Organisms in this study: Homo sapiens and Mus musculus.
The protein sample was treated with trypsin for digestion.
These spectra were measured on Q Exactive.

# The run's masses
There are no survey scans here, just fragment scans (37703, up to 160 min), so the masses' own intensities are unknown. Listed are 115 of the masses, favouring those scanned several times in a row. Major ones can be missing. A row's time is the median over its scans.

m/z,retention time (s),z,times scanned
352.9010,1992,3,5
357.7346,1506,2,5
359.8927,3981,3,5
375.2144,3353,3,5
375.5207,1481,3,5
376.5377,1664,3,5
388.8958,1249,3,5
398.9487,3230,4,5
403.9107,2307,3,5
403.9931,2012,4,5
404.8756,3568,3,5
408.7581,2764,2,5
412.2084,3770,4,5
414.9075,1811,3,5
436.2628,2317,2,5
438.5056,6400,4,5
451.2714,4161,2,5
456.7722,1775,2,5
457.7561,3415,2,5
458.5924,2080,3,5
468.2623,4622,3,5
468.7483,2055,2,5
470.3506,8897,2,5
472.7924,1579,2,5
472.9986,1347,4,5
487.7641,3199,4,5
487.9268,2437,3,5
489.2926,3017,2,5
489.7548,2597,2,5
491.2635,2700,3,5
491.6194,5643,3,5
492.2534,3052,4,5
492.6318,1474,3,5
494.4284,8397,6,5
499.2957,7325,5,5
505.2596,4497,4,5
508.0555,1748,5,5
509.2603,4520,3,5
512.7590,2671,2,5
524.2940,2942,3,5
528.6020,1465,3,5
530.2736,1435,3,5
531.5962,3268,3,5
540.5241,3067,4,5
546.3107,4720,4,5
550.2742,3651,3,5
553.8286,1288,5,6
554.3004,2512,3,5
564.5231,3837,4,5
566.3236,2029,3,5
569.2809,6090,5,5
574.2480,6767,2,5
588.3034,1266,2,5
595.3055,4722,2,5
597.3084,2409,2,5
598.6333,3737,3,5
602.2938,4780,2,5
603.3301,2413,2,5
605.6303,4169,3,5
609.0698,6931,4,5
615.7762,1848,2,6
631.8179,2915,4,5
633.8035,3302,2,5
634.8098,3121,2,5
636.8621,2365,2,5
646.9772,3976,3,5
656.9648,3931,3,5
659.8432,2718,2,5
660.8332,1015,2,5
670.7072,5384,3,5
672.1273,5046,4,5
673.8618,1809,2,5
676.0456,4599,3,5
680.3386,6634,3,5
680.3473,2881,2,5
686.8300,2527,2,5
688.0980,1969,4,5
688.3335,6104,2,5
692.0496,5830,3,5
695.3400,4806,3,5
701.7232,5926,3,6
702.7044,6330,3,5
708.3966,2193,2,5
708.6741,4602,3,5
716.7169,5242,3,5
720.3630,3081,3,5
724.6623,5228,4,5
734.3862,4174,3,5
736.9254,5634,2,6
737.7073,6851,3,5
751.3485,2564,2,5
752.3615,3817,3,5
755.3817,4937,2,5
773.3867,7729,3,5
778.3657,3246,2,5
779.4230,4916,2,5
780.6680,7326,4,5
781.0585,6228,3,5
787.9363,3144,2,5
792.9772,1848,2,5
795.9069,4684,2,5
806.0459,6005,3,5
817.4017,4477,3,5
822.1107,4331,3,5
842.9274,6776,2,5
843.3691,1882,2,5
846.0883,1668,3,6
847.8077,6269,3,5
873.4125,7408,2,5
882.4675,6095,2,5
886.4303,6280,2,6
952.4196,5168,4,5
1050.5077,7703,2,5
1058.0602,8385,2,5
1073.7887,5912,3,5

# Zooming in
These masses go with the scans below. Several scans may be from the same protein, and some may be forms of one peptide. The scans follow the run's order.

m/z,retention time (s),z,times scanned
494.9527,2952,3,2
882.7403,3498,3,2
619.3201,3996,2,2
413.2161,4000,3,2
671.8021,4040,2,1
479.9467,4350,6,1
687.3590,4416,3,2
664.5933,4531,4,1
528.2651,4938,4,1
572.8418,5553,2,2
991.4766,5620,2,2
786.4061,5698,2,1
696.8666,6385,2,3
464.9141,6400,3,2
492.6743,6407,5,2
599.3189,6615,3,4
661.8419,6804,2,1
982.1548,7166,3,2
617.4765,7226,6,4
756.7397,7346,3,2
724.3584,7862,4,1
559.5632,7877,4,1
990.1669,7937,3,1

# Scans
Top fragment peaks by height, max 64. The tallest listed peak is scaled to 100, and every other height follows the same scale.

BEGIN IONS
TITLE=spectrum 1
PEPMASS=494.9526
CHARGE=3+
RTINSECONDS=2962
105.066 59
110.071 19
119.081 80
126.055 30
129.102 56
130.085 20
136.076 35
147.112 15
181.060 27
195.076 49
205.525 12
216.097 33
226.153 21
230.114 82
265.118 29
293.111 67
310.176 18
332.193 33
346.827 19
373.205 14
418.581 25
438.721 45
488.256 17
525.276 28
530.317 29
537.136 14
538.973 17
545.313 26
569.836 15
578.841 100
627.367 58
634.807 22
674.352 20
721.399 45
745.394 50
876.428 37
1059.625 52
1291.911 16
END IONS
What each peak is:
mz,ion
147.112,y1 +K
525.276,y5
721.399,y7 +PV
1059.625,y10 +PKL
530.317,y10++
578.841,y11++ +P
627.367,y12++ +P
418.581,y12+++
230.114,b2 +TQ
129.102,y1-H2O
130.085,y1-NH3
569.836,y11-H2O++
110.071,Imm-H
Peptide: TQPPPKLPVGPSHK
Certainty: 90%
Protein: NADH dehydrogenase [ubiquinone] 1 alpha subcomplex subunit 7 (NDUFA7, O95182)
Likely also present: SQYEVMAEQNRK, charge 3, m/z 494.90; its peaks: b2 216.097, y4 545.313, y5 674.352, y6 745.394, y7 876.428

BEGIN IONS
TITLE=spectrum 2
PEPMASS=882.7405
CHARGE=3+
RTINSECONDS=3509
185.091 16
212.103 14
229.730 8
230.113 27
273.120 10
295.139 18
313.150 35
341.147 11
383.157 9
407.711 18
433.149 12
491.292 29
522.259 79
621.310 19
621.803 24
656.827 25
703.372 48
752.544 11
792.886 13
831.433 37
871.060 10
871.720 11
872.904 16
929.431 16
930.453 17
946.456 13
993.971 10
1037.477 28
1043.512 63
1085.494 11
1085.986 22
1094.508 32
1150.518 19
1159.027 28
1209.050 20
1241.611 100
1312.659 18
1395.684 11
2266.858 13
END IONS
What each peak is:
mz,ion
491.292,y4
703.372,y6 +PD
831.433,y7 +Q
946.456,y8 +D
1043.512,y9 +P
522.259,y9++
1241.611,y11 +PT
621.310,y11++
1312.659,y12 +A
656.827,y12++
792.886,y15++ +SGQ
872.904,y16++ +C(cam)
929.431,y17++ +I
993.971,y18++ +E
1037.477,y19++ +S
1094.508,y20++ +N
1209.050,y22++ +TQ
230.113,b3 +GAT
407.711,y7-NH3++
1085.494,y20-H2O++
1085.986,y20-NH3++
212.103,b3-H2O
313.150,b4-H2O
273.120,internal-SGQ
341.147,internal-PDQ
433.149,internal-C(cam)SGQ
Peptide: GATTQNSEIC(cam)SGQAPTPDQPDTSKR
Certainty: 99%
Protein: Twinkle mtDNA helicase (TWNK, Q96RR1)

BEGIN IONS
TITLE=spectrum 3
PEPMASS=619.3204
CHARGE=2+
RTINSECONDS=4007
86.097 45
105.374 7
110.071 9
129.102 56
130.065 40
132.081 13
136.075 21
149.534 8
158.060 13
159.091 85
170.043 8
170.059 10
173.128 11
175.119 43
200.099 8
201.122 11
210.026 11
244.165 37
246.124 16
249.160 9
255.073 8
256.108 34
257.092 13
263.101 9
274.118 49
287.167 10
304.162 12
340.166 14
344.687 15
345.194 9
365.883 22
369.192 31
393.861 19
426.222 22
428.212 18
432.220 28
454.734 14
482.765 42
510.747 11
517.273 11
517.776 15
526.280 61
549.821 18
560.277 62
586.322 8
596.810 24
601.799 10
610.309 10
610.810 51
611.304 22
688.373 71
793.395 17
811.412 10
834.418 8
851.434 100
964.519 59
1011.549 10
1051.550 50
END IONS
What each peak is:
mz,ion
175.119,y1 +R
304.162,y2 +E
432.220,y3 +Q
560.277,y4 +Q
688.373,y5 +K
344.687,y5++
851.434,y6 +Y
426.222,y6++
964.519,y7 +L
482.765,y7++
1051.550,y8 +S
526.280,y8++
274.118,b2 +WS
517.273,y8-H2O++
256.108,b2-H2O
369.192,b3-H2O
246.124,a2
610.309,parent-H2O++
610.810,parent-NH3++
173.128,internal-SL-CO
201.122,internal-SL
86.097,Imm-L/I
136.075,Imm-Y
159.091,Imm-W
Peptide: WSLYKQQER
Certainty: 99%
Protein: Large ribosomal subunit protein mL40 (MRPL40, Q9NQ50)

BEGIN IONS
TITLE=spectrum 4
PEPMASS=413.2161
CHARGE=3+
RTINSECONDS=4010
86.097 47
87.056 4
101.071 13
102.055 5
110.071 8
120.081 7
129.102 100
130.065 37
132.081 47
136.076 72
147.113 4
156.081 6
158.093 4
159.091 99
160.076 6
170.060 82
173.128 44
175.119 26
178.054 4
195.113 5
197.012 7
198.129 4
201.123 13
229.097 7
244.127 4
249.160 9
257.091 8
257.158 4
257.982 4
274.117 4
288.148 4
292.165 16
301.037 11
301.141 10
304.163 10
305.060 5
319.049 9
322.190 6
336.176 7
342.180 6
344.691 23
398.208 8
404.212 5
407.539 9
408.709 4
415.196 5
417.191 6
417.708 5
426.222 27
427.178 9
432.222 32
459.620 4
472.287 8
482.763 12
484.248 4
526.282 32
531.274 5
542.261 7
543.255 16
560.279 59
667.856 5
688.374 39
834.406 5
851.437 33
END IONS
The same neutral mass as scan 3, at another charge and at about the same time. Shared peaks include scan 3's y3, y4, y5, y5++, y6, y6++, y7++ and y8++.
What each peak is:
mz,ion
175.119,y1 +R
304.163,y2 +E
432.222,y3 +Q
560.279,y4 +Q
688.374,y5 +K
344.691,y5++
851.437,y6 +Y
426.222,y6++
482.763,y7++ +L
526.282,y8++ +S
274.117,b2 +WS
158.093,y1-NH3
415.196,y3-NH3
543.255,y4-NH3
336.176,y5-NH3++
834.406,y6-NH3
417.708,y6-NH3++
407.539,parent-NH3+++
173.128,internal-SL-CO
201.123,internal-SL
292.165,internal-YK
86.097,Imm-L/I
101.071,Imm-Q
102.055,Imm-E
136.076,Imm-Y
159.091,Imm-W
Peptide: WSLYKQQER
Certainty: 99%
Protein: Large ribosomal subunit protein mL40 (MRPL40, Q9NQ50)

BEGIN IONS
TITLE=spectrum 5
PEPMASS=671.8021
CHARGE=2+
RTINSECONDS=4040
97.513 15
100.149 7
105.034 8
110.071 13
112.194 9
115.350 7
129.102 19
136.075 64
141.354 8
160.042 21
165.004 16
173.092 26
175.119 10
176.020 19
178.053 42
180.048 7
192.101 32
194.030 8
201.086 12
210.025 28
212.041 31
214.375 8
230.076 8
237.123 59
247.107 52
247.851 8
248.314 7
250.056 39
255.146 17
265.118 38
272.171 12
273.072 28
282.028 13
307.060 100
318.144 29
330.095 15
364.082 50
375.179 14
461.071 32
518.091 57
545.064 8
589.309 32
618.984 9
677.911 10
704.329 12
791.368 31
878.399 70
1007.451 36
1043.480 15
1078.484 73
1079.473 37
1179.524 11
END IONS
What each peak is:
mz,ion
175.119,y1 +R
272.171,y2 +P
375.179,y3 +C
589.309,y5 +TL
704.329,y6 +D
791.368,y7 +S
878.399,y8 +S
1007.451,y9 +E
1078.484,y10 +A
1179.524,y11 +T
265.118,b2 +YT
255.146,y2-NH3
247.107,b2-H2O
318.144,b3-H2O
237.123,a2
173.092,internal-TA
201.086,internal-AE
136.075,Imm-Y
Peptide: YTAESSDTLCPR
Certainty: 99%
Protein: Isoleucine--tRNA ligase, mitochondrial (IARS2, Q9NSE4)

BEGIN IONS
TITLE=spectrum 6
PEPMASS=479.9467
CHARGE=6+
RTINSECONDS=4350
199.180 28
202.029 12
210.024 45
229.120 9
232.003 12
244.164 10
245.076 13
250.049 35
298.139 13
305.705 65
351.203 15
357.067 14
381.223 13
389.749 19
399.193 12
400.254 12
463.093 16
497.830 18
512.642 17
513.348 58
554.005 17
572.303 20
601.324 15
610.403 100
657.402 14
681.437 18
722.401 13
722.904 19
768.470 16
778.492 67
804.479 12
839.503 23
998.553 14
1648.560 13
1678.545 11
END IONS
What each peak is:
mz,ion
513.348,y4
610.403,y5 +P
305.705,y5++
681.437,y6 +A
778.492,y7 +P
389.749,y7++
768.470,y14++
512.642,y14+++
839.503,y16++ +AA
998.553,b21++
298.139,internal-PAE
400.254,internal-KAVT
Peptide: ALVSGKPAESSAVAATEKKAVTPAPPIKR
Certainty: 90%
Protein: NADH dehydrogenase [ubiquinone] 1 alpha subcomplex subunit 7 (NDUFA7, O95182)

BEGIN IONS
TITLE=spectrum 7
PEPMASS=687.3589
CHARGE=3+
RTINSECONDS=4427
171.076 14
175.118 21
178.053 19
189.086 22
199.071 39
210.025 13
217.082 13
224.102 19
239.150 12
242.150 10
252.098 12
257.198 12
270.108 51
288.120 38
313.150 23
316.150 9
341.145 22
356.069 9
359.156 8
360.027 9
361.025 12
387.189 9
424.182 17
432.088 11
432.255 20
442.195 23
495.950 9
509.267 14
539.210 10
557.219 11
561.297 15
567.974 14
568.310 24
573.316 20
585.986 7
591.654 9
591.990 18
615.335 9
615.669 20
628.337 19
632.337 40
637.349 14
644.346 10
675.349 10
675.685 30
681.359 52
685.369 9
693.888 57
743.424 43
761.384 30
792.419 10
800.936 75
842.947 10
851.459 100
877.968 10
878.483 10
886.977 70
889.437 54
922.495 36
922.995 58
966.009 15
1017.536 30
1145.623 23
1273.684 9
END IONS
What each peak is:
mz,ion
175.118,y1 +R
432.255,y4 +SAV
561.297,y5 +E
632.337,y6 +A
761.384,y7 +E
889.437,y8 +Q
1017.536,y9 +K
509.267,y9++
1145.623,y10 +K
573.316,y10++
1273.684,y11 +Q
637.349,y11++
693.888,y12++ +L
743.424,y13++ +V
800.936,y14++ +D
851.459,y15++ +T
886.977,y16++ +A
591.654,y16+++
922.495,y17++ +A
615.335,y17+++
966.009,y18++ +S
644.346,y18+++
217.082,b2 +ES
288.120,b3 +A
359.156,b4 +A
628.337,y11-H2O++
685.369,y12-NH3++
792.419,y14-NH3++
842.947,y15-NH3++
877.968,y16-H2O++
199.071,b2-H2O
270.108,b3-H2O
341.145,b4-H2O
442.195,b5-H2O
557.219,b6-H2O
189.086,a2
681.359,parent-H2O+++
242.150,internal-LQ
257.198,internal-KK
316.150,internal-TDV
387.189,internal-ATDV
591.990,y16+++ iso1
922.995,y17++ iso1
Peptide: ESAATDVLQKKQEAESAVR
Certainty: 99%
Protein: DnaJ homolog subfamily C member 11 (DNAJC11, Q9NVH1)

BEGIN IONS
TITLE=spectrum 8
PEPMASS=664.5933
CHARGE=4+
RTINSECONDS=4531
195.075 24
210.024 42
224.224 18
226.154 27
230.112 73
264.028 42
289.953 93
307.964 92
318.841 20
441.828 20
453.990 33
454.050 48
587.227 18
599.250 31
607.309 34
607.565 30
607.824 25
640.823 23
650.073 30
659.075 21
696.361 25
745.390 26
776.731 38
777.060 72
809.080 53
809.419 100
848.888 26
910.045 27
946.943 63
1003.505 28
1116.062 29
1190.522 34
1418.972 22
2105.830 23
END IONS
What each peak is:
mz,ion
599.250,y4
1190.522,y9
848.888,y14++
946.943,y16++ +PV
1003.505,y17++ +L
1116.062,y19++ +PK
776.731,y20+++ +P
809.080,y21+++ +P
230.112,b2 +TQ
777.060,y20+++ iso1
809.419,y21+++ iso1
Peptide: TQPPPKLPVGPSHKLSNNYYC(cam)TR via the M+1 peak
Certainty: 90%
Protein: NADH dehydrogenase [ubiquinone] 1 alpha subcomplex subunit 7 (NDUFA7, O95182)

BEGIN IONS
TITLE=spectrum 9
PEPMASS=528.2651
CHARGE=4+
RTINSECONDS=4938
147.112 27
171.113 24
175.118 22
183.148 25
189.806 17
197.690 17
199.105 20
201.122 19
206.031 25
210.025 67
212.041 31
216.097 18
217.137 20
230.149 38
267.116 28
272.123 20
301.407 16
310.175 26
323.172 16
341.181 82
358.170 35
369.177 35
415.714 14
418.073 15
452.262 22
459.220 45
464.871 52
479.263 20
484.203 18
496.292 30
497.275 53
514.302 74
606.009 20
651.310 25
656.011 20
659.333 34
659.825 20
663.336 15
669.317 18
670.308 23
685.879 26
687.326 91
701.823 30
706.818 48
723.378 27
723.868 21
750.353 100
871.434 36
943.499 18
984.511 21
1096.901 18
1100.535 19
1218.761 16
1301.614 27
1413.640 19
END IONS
What each peak is:
mz,ion
147.112,y1 +K
310.175,y2 +Y
871.434,y6
984.511,y7 +I
1301.614,y10 +SDD
651.310,y10++
701.823,y11++ +T
750.353,y12++ +P
230.149,b2 +KT
514.302,b5 +VQG
496.292,b5-H2O
497.275,b5-NH3
Peptide: KTVQGPPTSDDIFEREYK
Certainty: 99%
Protein: Ornithine aminotransferase, mitochondrial (OAT, P04181)

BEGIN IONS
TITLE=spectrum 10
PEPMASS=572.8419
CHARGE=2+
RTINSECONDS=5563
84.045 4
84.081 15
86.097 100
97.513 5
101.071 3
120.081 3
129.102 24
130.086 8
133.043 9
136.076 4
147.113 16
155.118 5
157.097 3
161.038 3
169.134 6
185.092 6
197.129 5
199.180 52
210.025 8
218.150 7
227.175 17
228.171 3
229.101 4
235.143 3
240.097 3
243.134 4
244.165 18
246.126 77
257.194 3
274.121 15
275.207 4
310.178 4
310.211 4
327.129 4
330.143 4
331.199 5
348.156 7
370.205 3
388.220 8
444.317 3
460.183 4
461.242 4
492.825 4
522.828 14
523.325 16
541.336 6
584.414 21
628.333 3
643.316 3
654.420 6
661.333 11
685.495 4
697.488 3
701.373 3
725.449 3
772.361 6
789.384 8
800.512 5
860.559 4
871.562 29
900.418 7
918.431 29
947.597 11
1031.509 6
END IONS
What each peak is:
mz,ion
147.113,y1 +K
218.150,y2 +A
444.317,y4 +LL
685.495,y6 +LK
871.562,y8 +AD
492.825,y9++ +I
274.121,b2 +C(cam)I
460.183,b4 +AD
129.102,y1-H2O
130.086,y1-NH3
133.043,a1
246.126,a2
199.180,internal-LL-CO
227.175,internal-LL
84.081,Imm-K-NH3
86.097,Imm-L/I
Peptide: C(cam)IADLKLLAK
Certainty: 99%
Protein: ATP synthase peripheral stalk subunit b, mitochondrial (ATP5PB, P24539)

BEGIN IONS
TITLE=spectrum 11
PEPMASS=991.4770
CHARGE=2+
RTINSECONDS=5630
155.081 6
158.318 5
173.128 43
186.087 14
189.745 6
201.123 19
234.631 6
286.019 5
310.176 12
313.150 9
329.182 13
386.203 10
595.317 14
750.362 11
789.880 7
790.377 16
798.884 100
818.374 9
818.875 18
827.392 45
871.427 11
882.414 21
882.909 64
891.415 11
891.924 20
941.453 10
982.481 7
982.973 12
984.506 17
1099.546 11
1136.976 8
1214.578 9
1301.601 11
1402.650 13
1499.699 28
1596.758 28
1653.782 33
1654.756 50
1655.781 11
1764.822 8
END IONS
Compared with scan 9, this peptide measures about 128.09 Da lighter. The peaks in common include that scan's y2, y6, y7, y10 and y12++. Shifted by that mass: scan 9's b5 to 386.203 (b4 here).
What each peak is:
mz,ion
310.176,y2 +YK
595.317,y4 +RE
871.427,y6 +FE
984.506,y7 +I
1099.546,y8 +D
1214.578,y9 +D
1301.601,y10 +S
1402.650,y11 +T
1499.699,y12 +P
750.362,y12++
1596.758,y13 +P
798.884,y13++
1653.782,y14 +G
827.392,y14++
891.415,y15++ +Q
201.123,b2 +TV
329.182,b3 +Q
386.203,b4 +G
789.880,y13-H2O++
790.377,y13-NH3++
818.374,y14-H2O++
818.875,y14-NH3++
1764.822,y15-NH3
882.414,y15-H2O++
882.909,y15-NH3++
1654.756,b15-H2O
1655.781,b15-NH3
173.128,a2
982.481,parent-H2O++
982.973,parent-NH3++
155.081,internal-GP
186.087,internal-QG
891.924,y15++ iso1
Peptide: TVQGPPTSDDIFEREYK
Certainty: 99%
Protein: Ornithine aminotransferase, mitochondrial (OAT, P04181)

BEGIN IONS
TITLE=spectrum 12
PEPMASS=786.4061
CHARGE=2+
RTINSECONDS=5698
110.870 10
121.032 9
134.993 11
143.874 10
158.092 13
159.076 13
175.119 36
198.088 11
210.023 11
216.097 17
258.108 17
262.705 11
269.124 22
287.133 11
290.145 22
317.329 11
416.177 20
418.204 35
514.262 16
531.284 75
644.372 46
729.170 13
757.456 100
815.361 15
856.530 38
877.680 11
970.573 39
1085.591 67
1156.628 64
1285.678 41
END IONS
What each peak is:
mz,ion
175.119,y1 +R
290.145,y2 +D
418.204,y3 +Q
531.284,y4 +L
644.372,y5 +I
757.456,y6 +L
856.530,y7 +V
970.573,y8 +N
1085.591,y9 +D
1156.628,y10 +A
1285.678,y11 +E
159.076,b2 +AS
287.133,b3 +Q
416.177,b4 +E
815.361,b8
158.092,y1-NH3
514.262,y4-NH3
269.124,b3-H2O
198.088,internal-SQ-H2O
216.097,internal-SQ
258.108,internal-QE
Peptide: ASQEADNVLILQDR
Certainty: 99%
Protein: Twinkle mtDNA helicase (TWNK, Q96RR1)

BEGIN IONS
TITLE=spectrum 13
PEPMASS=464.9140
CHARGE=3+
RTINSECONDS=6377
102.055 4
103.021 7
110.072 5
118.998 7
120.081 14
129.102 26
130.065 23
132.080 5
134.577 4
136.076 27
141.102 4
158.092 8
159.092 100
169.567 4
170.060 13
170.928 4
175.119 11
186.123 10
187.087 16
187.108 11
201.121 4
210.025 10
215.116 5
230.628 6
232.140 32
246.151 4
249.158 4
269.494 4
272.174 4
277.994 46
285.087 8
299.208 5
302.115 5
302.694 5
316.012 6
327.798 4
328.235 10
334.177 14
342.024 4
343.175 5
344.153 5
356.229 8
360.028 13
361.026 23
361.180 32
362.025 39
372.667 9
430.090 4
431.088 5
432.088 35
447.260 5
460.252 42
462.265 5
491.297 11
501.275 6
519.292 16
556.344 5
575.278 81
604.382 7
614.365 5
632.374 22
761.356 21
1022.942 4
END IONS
What each peak is:
mz,ion
175.119,y1 +R
232.140,y2 +G
361.180,y3 +E
460.252,y4 +V
230.628,y4++
575.278,y5 +D
761.356,y6 +W
186.123,b2 +GK
356.229,b4 +GI
519.292,b5 +Y
632.374,b6 +L
158.092,y1-NH3
215.116,y2-NH3
343.175,y3-H2O
344.153,y3-NH3
372.667,y6-NH3++
614.365,b6-H2O
328.235,a4
491.297,a5
604.382,a6
299.208,internal-KGI
302.115,internal-WD
334.177,internal-GIY
447.260,internal-GIYL
102.055,Imm-E
136.076,Imm-Y
159.092,Imm-W
Peptide: GKGIYLWDVEGR
Certainty: 99%
Protein: Ornithine aminotransferase, mitochondrial (OAT, P04181)

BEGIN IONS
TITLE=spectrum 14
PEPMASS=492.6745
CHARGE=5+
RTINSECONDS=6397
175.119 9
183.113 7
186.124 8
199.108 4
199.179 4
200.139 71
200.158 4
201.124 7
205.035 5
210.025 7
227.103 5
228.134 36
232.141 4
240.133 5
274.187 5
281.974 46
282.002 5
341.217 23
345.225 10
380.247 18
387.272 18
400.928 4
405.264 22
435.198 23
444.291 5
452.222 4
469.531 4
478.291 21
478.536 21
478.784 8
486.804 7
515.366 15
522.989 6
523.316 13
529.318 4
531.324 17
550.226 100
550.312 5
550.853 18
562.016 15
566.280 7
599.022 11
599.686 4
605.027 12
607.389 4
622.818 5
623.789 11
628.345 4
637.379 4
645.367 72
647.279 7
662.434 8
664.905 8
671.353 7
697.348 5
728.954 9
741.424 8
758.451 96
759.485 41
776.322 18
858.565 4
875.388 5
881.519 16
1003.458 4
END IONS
What each peak is: none
Peptide: unidentified
A peptide near this m/z would explain some peaks: NLLNSVIGR, charge 2, m/z 493.29; its peaks: y1 175.119, b2 228.134, y2 232.141, b3 341.217, y3 345.225, y4 444.291, y5 531.324, y6 645.367, y7 758.451

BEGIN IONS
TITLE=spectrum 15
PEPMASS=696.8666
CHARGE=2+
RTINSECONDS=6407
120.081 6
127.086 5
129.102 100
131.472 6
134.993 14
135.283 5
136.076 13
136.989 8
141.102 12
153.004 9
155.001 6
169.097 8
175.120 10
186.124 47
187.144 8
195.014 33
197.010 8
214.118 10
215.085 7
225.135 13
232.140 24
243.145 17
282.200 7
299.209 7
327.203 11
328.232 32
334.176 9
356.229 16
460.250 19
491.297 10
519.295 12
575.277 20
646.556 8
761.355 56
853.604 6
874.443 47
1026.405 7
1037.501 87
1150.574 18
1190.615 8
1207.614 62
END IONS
The same neutral mass as scan 13, in a different charge state. Shared peaks include that scan's b2, b4, b5, y1, y2, y4, y5 and y6.
What each peak is:
mz,ion
175.120,y1 +R
232.140,y2 +G
460.250,y4 +VE
575.277,y5 +D
761.355,y6 +W
874.443,y7 +L
1037.501,y8 +Y
1150.574,y9 +I
1207.614,y10 +G
186.124,b2 +GK
243.145,b3 +G
356.229,b4 +I
519.295,b5 +Y
169.097,b2-NH3
225.135,b3-H2O
328.232,a4
491.297,a5
299.209,internal-KGI
334.176,internal-GIY
136.076,Imm-Y
Peptide: GKGIYLWDVEGR
Certainty: 99%
Protein: Ornithine aminotransferase, mitochondrial (OAT, P04181)

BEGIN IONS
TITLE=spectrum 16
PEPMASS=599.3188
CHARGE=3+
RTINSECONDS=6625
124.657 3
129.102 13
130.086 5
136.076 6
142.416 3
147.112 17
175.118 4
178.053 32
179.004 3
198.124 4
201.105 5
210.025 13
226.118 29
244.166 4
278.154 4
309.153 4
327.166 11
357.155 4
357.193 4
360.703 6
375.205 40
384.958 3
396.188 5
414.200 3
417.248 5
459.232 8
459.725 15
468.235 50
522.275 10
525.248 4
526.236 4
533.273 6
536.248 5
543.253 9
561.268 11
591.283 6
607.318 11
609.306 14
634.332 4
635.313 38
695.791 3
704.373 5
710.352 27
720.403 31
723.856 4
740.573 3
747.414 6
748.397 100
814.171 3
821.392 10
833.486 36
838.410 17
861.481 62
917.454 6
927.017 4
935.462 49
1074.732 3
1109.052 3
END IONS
What each peak is:
mz,ion
147.112,y1 +K
278.154,y2 +M
375.205,y3 +P
522.275,y4 +F
609.306,y5 +S
710.352,y6 +T
838.410,y7 +Q
935.462,y8 +P
468.235,y8++
536.248,b4
635.313,b5 +V
748.397,b6 +L
861.481,b7 +L
129.102,y1-H2O
130.086,y1-NH3
357.193,y3-H2O
917.454,y8-H2O
459.232,y8-H2O++
459.725,y8-NH3++
309.153,b5-H2O++
607.318,a5
720.403,a6
833.486,a7
198.124,internal-PQ-CO
226.118,internal-PQ
327.166,internal-PQT
414.200,internal-PQTS
561.268,internal-PQTSF
136.076,Imm-Y
Peptide: YRDTVLLPQTSFPMK
Certainty: 99%
Protein: Isoleucine--tRNA ligase, mitochondrial (IARS2, Q9NSE4)

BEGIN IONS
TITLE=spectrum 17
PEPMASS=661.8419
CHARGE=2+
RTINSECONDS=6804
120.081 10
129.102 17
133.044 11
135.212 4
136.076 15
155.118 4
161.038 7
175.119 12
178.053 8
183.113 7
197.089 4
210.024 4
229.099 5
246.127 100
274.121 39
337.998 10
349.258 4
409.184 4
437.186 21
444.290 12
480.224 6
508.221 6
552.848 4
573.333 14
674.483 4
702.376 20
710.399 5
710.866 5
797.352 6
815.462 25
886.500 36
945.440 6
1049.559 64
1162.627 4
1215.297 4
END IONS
What each peak is:
mz,ion
175.119,y1 +R
444.290,y4 +GIV
573.333,y5 +E
702.376,y6 +E
815.462,y7 +L
886.500,y8 +A
1049.559,y9 +Y
274.121,b2 +C(cam)L
437.186,b3 +Y
508.221,b4 +A
133.044,a1
246.127,a2
480.224,a4
136.076,Imm-Y
Peptide: C(cam)LYALEEGIVR
Certainty: 99%
Protein: Large ribosomal subunit protein bL27m (MRPL27, Q9P0M9)

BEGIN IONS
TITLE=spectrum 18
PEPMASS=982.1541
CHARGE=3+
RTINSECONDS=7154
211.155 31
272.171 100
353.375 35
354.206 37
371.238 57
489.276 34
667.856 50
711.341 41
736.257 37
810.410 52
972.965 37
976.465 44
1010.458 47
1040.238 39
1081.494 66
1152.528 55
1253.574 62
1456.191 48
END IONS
What each peak is:
mz,ion
272.171,y2 +PR
371.238,y3 +V
1010.458,y8
1081.494,y9 +A
1152.528,y10 +A
1253.574,y11 +T
711.341,b8
810.410,b9 +V
667.856,b15++
976.465,parent-NH3+++
Peptide: AASASSVHVPVSALGAGSAATAASEEMYVPR
Certainty: 90%
Protein: Centrosomal protein POC5 (POC5, Q8NA72)

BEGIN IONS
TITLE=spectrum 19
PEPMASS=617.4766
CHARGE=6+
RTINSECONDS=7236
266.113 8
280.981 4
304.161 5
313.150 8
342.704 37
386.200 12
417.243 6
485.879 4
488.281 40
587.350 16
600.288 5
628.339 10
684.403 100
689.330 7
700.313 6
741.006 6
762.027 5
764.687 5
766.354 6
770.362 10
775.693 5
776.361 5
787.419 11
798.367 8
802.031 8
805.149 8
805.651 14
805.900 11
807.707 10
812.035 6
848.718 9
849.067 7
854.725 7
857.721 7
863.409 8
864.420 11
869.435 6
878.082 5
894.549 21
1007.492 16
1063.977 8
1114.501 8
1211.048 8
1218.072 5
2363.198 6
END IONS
What each peak is:
mz,ion
304.161,y2 +ER
417.243,y3 +L
488.281,y4 +A
587.350,y5 +V
684.403,y6 +P
342.704,y6++
894.549,y8 +PL
787.419,y14++
386.200,b4
Peptide: TVQGPPTSDDIFEREYKYGAHNYHPLPVALER
Certainty: 90%
Protein: Ornithine aminotransferase, mitochondrial (OAT, P04181)

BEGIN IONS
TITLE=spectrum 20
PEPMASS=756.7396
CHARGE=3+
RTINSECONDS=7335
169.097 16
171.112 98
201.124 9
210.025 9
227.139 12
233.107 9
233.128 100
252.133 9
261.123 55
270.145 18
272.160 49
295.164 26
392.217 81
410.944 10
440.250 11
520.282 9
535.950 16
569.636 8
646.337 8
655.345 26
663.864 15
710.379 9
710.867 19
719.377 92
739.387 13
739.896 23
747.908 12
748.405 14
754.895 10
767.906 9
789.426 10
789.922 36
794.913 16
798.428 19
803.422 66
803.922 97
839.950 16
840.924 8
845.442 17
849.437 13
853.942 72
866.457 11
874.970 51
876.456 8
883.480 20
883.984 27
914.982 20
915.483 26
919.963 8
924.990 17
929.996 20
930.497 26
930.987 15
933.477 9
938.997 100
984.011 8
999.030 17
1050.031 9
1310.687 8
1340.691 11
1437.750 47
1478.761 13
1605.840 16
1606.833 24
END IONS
What each peak is:
mz,ion
295.164,y2 +YL
392.217,y3 +P
866.457,y14++
914.982,y15++ +P
999.030,y17++ +PA
171.112,b2 +AV
272.160,b3 +T
440.250,b5 +PA
874.970,b16++
938.997,b17++ +Q
929.996,b17-H2O++
252.133,internal-TPA-H2O
270.145,internal-TPA
915.483,y15++ iso1
930.497,b17-H2O++ iso1
Peptide: AVTPAPPIKRWELSSDQPYL
Certainty: 90%
Protein: NADH dehydrogenase [ubiquinone] 1 alpha subcomplex subunit 7 (NDUFA7, O95182)

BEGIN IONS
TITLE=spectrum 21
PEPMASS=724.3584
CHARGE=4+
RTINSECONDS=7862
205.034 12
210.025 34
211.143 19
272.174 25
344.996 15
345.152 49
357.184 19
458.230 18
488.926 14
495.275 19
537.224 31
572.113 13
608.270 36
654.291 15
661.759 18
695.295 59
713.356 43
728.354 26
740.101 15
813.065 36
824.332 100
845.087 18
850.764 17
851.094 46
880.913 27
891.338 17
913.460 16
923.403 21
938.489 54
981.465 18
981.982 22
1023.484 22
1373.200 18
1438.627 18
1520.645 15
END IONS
What each peak is:
mz,ion
537.224,y4
608.270,y5 +A
695.295,y6 +S
824.332,y7 +E
923.403,y8 +V
981.465,y17++
813.065,y22+++
850.764,y23+++ +I
345.152,b3 +TGW
851.094,y23+++ iso1
Peptide: TGWISTSSIWKKPGLEEAVESAC(cam)AMR
Certainty: 90%
Protein: Isoleucine--tRNA ligase, mitochondrial (IARS2, Q9NSE4)

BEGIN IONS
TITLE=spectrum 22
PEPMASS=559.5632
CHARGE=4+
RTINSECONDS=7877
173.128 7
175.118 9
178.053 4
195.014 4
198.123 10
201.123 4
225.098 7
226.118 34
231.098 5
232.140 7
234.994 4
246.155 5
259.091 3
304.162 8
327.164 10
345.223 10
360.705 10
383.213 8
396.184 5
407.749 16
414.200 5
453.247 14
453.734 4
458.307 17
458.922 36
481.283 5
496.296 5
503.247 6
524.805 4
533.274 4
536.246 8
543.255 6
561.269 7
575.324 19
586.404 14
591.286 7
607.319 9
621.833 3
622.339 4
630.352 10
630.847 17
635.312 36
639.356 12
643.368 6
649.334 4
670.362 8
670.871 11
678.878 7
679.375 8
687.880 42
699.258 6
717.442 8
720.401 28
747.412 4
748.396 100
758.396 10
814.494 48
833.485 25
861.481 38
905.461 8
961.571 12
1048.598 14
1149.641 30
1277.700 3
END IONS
Compared with scan 16, this peptide measures about 439.29 Da heavier. The peaks in common include that scan's b4, b5, b6 and b7. Shifted by that mass: scan 16's y1 to 586.404 (y5 here), y2 to 717.442 (y6 here), y3 to 814.494 (y7 here), y4 to 961.571 (y8 here), y5 to 1048.598 (y9 here).
What each peak is:
mz,ion
175.118,y1 +R
232.140,y2 +G
345.223,y3 +L
458.307,y4 +L
586.404,y5 +K
717.442,y6 +M
814.494,y7 +P
407.749,y7++
961.571,y8 +F
481.283,y8++
1048.598,y9 +S
524.805,y9++
1149.641,y10 +T
575.324,y10++
1277.700,y11 +Q
639.356,y11++
687.880,y12++ +P
458.922,y12+++
536.246,b4
635.312,b5 +V
748.396,b6 +L
861.481,b7 +L
630.352,y11-H2O++
630.847,y11-NH3++
678.878,y12-H2O++
607.319,a5
720.401,a6
833.485,a7
173.128,internal-TV-CO
198.123,internal-PQ-CO
201.123,internal-TV
226.118,internal-PQ
327.164,internal-PQT
414.200,internal-PQTS
561.269,internal-PQTSF
679.375,y12-H2O++ iso1
Peptide: YRDTVLLPQTSFPMKLLGR
Certainty: 99%
Protein: Isoleucine--tRNA ligase, mitochondrial (IARS2, Q9NSE4)

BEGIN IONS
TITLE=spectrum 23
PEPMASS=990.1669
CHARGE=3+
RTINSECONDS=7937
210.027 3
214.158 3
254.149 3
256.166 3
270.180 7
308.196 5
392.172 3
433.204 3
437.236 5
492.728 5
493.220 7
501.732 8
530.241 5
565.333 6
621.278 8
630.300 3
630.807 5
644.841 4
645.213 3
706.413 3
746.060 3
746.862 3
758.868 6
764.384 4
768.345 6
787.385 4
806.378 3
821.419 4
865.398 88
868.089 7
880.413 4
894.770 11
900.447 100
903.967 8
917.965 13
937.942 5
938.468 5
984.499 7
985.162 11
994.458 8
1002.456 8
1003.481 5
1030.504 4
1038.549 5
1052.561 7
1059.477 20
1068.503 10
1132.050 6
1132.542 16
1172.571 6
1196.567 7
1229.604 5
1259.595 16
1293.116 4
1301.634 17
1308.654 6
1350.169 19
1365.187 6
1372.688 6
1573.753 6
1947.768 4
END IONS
What each peak is:
mz,ion
392.172,y3 +GC(cam)R
493.220,y4 +T
621.278,y6 +GA
768.345,y7 +F
865.398,y8 +P
433.204,y8++
1002.456,y9 +H
501.732,y9++
1059.477,y10 +G
530.241,y10++
1172.571,y11 +L
1259.595,y12 +S
630.300,y12++
1372.688,y13 +L
758.868,y15++ +GS
1573.753,y16 +G
787.385,y16++
880.413,y17++ +W
994.458,y19++ +NN
1132.050,y21++ +KF
1196.567,y22++ +E
1301.634,y24++ +PL
1350.169,y25++ +P
900.447,y25+++
270.180,b3 +VGL
706.413,b7
1052.561,b20++
492.728,y9-H2O++
1293.116,y24-NH3++
1308.654,b26-H2O++
984.499,parent-NH3+++
308.196,internal-LPP
437.236,internal-PPLE
565.333,internal-PPLEK
Peptide: VGLPPLEKFNNWGGSLSLGHPFGATGC(cam)R
Certainty: 99%
Protein: Trifunctional enzyme subunit beta, mitochondrial (HADHB, P55084)

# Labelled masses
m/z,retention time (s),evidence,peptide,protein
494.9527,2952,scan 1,TQPPPKLPVGPSHK,NDUFA7
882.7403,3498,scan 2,GATTQNSEIC(cam)SGQAPTPDQPDTSKR,TWNK
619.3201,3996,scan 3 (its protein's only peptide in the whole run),WSLYKQQER,MRPL40 (rests on one peptide)
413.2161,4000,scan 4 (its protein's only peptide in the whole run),WSLYKQQER,MRPL40 (rests on one peptide)
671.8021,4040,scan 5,YTAESSDTLCPR,IARS2
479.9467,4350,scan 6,ALVSGKPAESSAVAATEKKAVTPAPPIKR,NDUFA7
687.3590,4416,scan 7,ESAATDVLQKKQEAESAVR,DNAJC11
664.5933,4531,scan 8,TQPPPKLPVGPSHKLSNNYYC(cam)TR via the M+1 peak,NDUFA7
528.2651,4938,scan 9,KTVQGPPTSDDIFEREYK,OAT
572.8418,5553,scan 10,C(cam)IADLKLLAK,ATP5PB
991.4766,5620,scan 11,TVQGPPTSDDIFEREYK,OAT
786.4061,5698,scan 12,ASQEADNVLILQDR,TWNK
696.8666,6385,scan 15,GKGIYLWDVEGR,OAT
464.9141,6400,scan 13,GKGIYLWDVEGR,OAT
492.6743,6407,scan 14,unassigned,-
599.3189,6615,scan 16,YRDTVLLPQTSFPMK,IARS2
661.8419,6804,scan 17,C(cam)LYALEEGIVR,MRPL27
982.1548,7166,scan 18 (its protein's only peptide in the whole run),AASASSVHVPVSALGAGSAATAASEEMYVPR,POC5 (rests on one peptide)
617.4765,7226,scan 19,TVQGPPTSDDIFEREYKYGAHNYHPLPVALER,OAT
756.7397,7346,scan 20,AVTPAPPIKRWELSSDQPYL,NDUFA7
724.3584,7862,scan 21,TGWISTSSIWKKPGLEEAVESAC(cam)AMR,IARS2
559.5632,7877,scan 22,YRDTVLLPQTSFPMKLLGR,IARS2
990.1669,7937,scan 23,VGLPPLEKFNNWGGSLSLGHPFGATGC(cam)R,HADHB

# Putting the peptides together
- Scans 1, 6, 8 and 20: 4 peptides of NADH dehydrogenase [ubiquinone] 1 alpha subcomplex subunit 7 (NDUFA7, O95182). These scans cover residues 35-57 and 75-113 of its 113 residues.
- Scans 2 and 12: 2 peptides of Twinkle mtDNA helicase (TWNK, Q96RR1). These scans cover residues 579-592 and 658-682 of its 684 residues.
- Scans 5, 16, 21 and 22: 4 peptides of Isoleucine--tRNA ligase, mitochondrial (IARS2, Q9NSE4). These scans cover residues 60-78, 861-886 and 993-1004 of its 1012 residues.
- Scans 9, 11, 13, 15 and 19: 4 peptides of Ornithine aminotransferase, mitochondrial (OAT, P04181). These scans cover residues 32-76 of its 439 residues.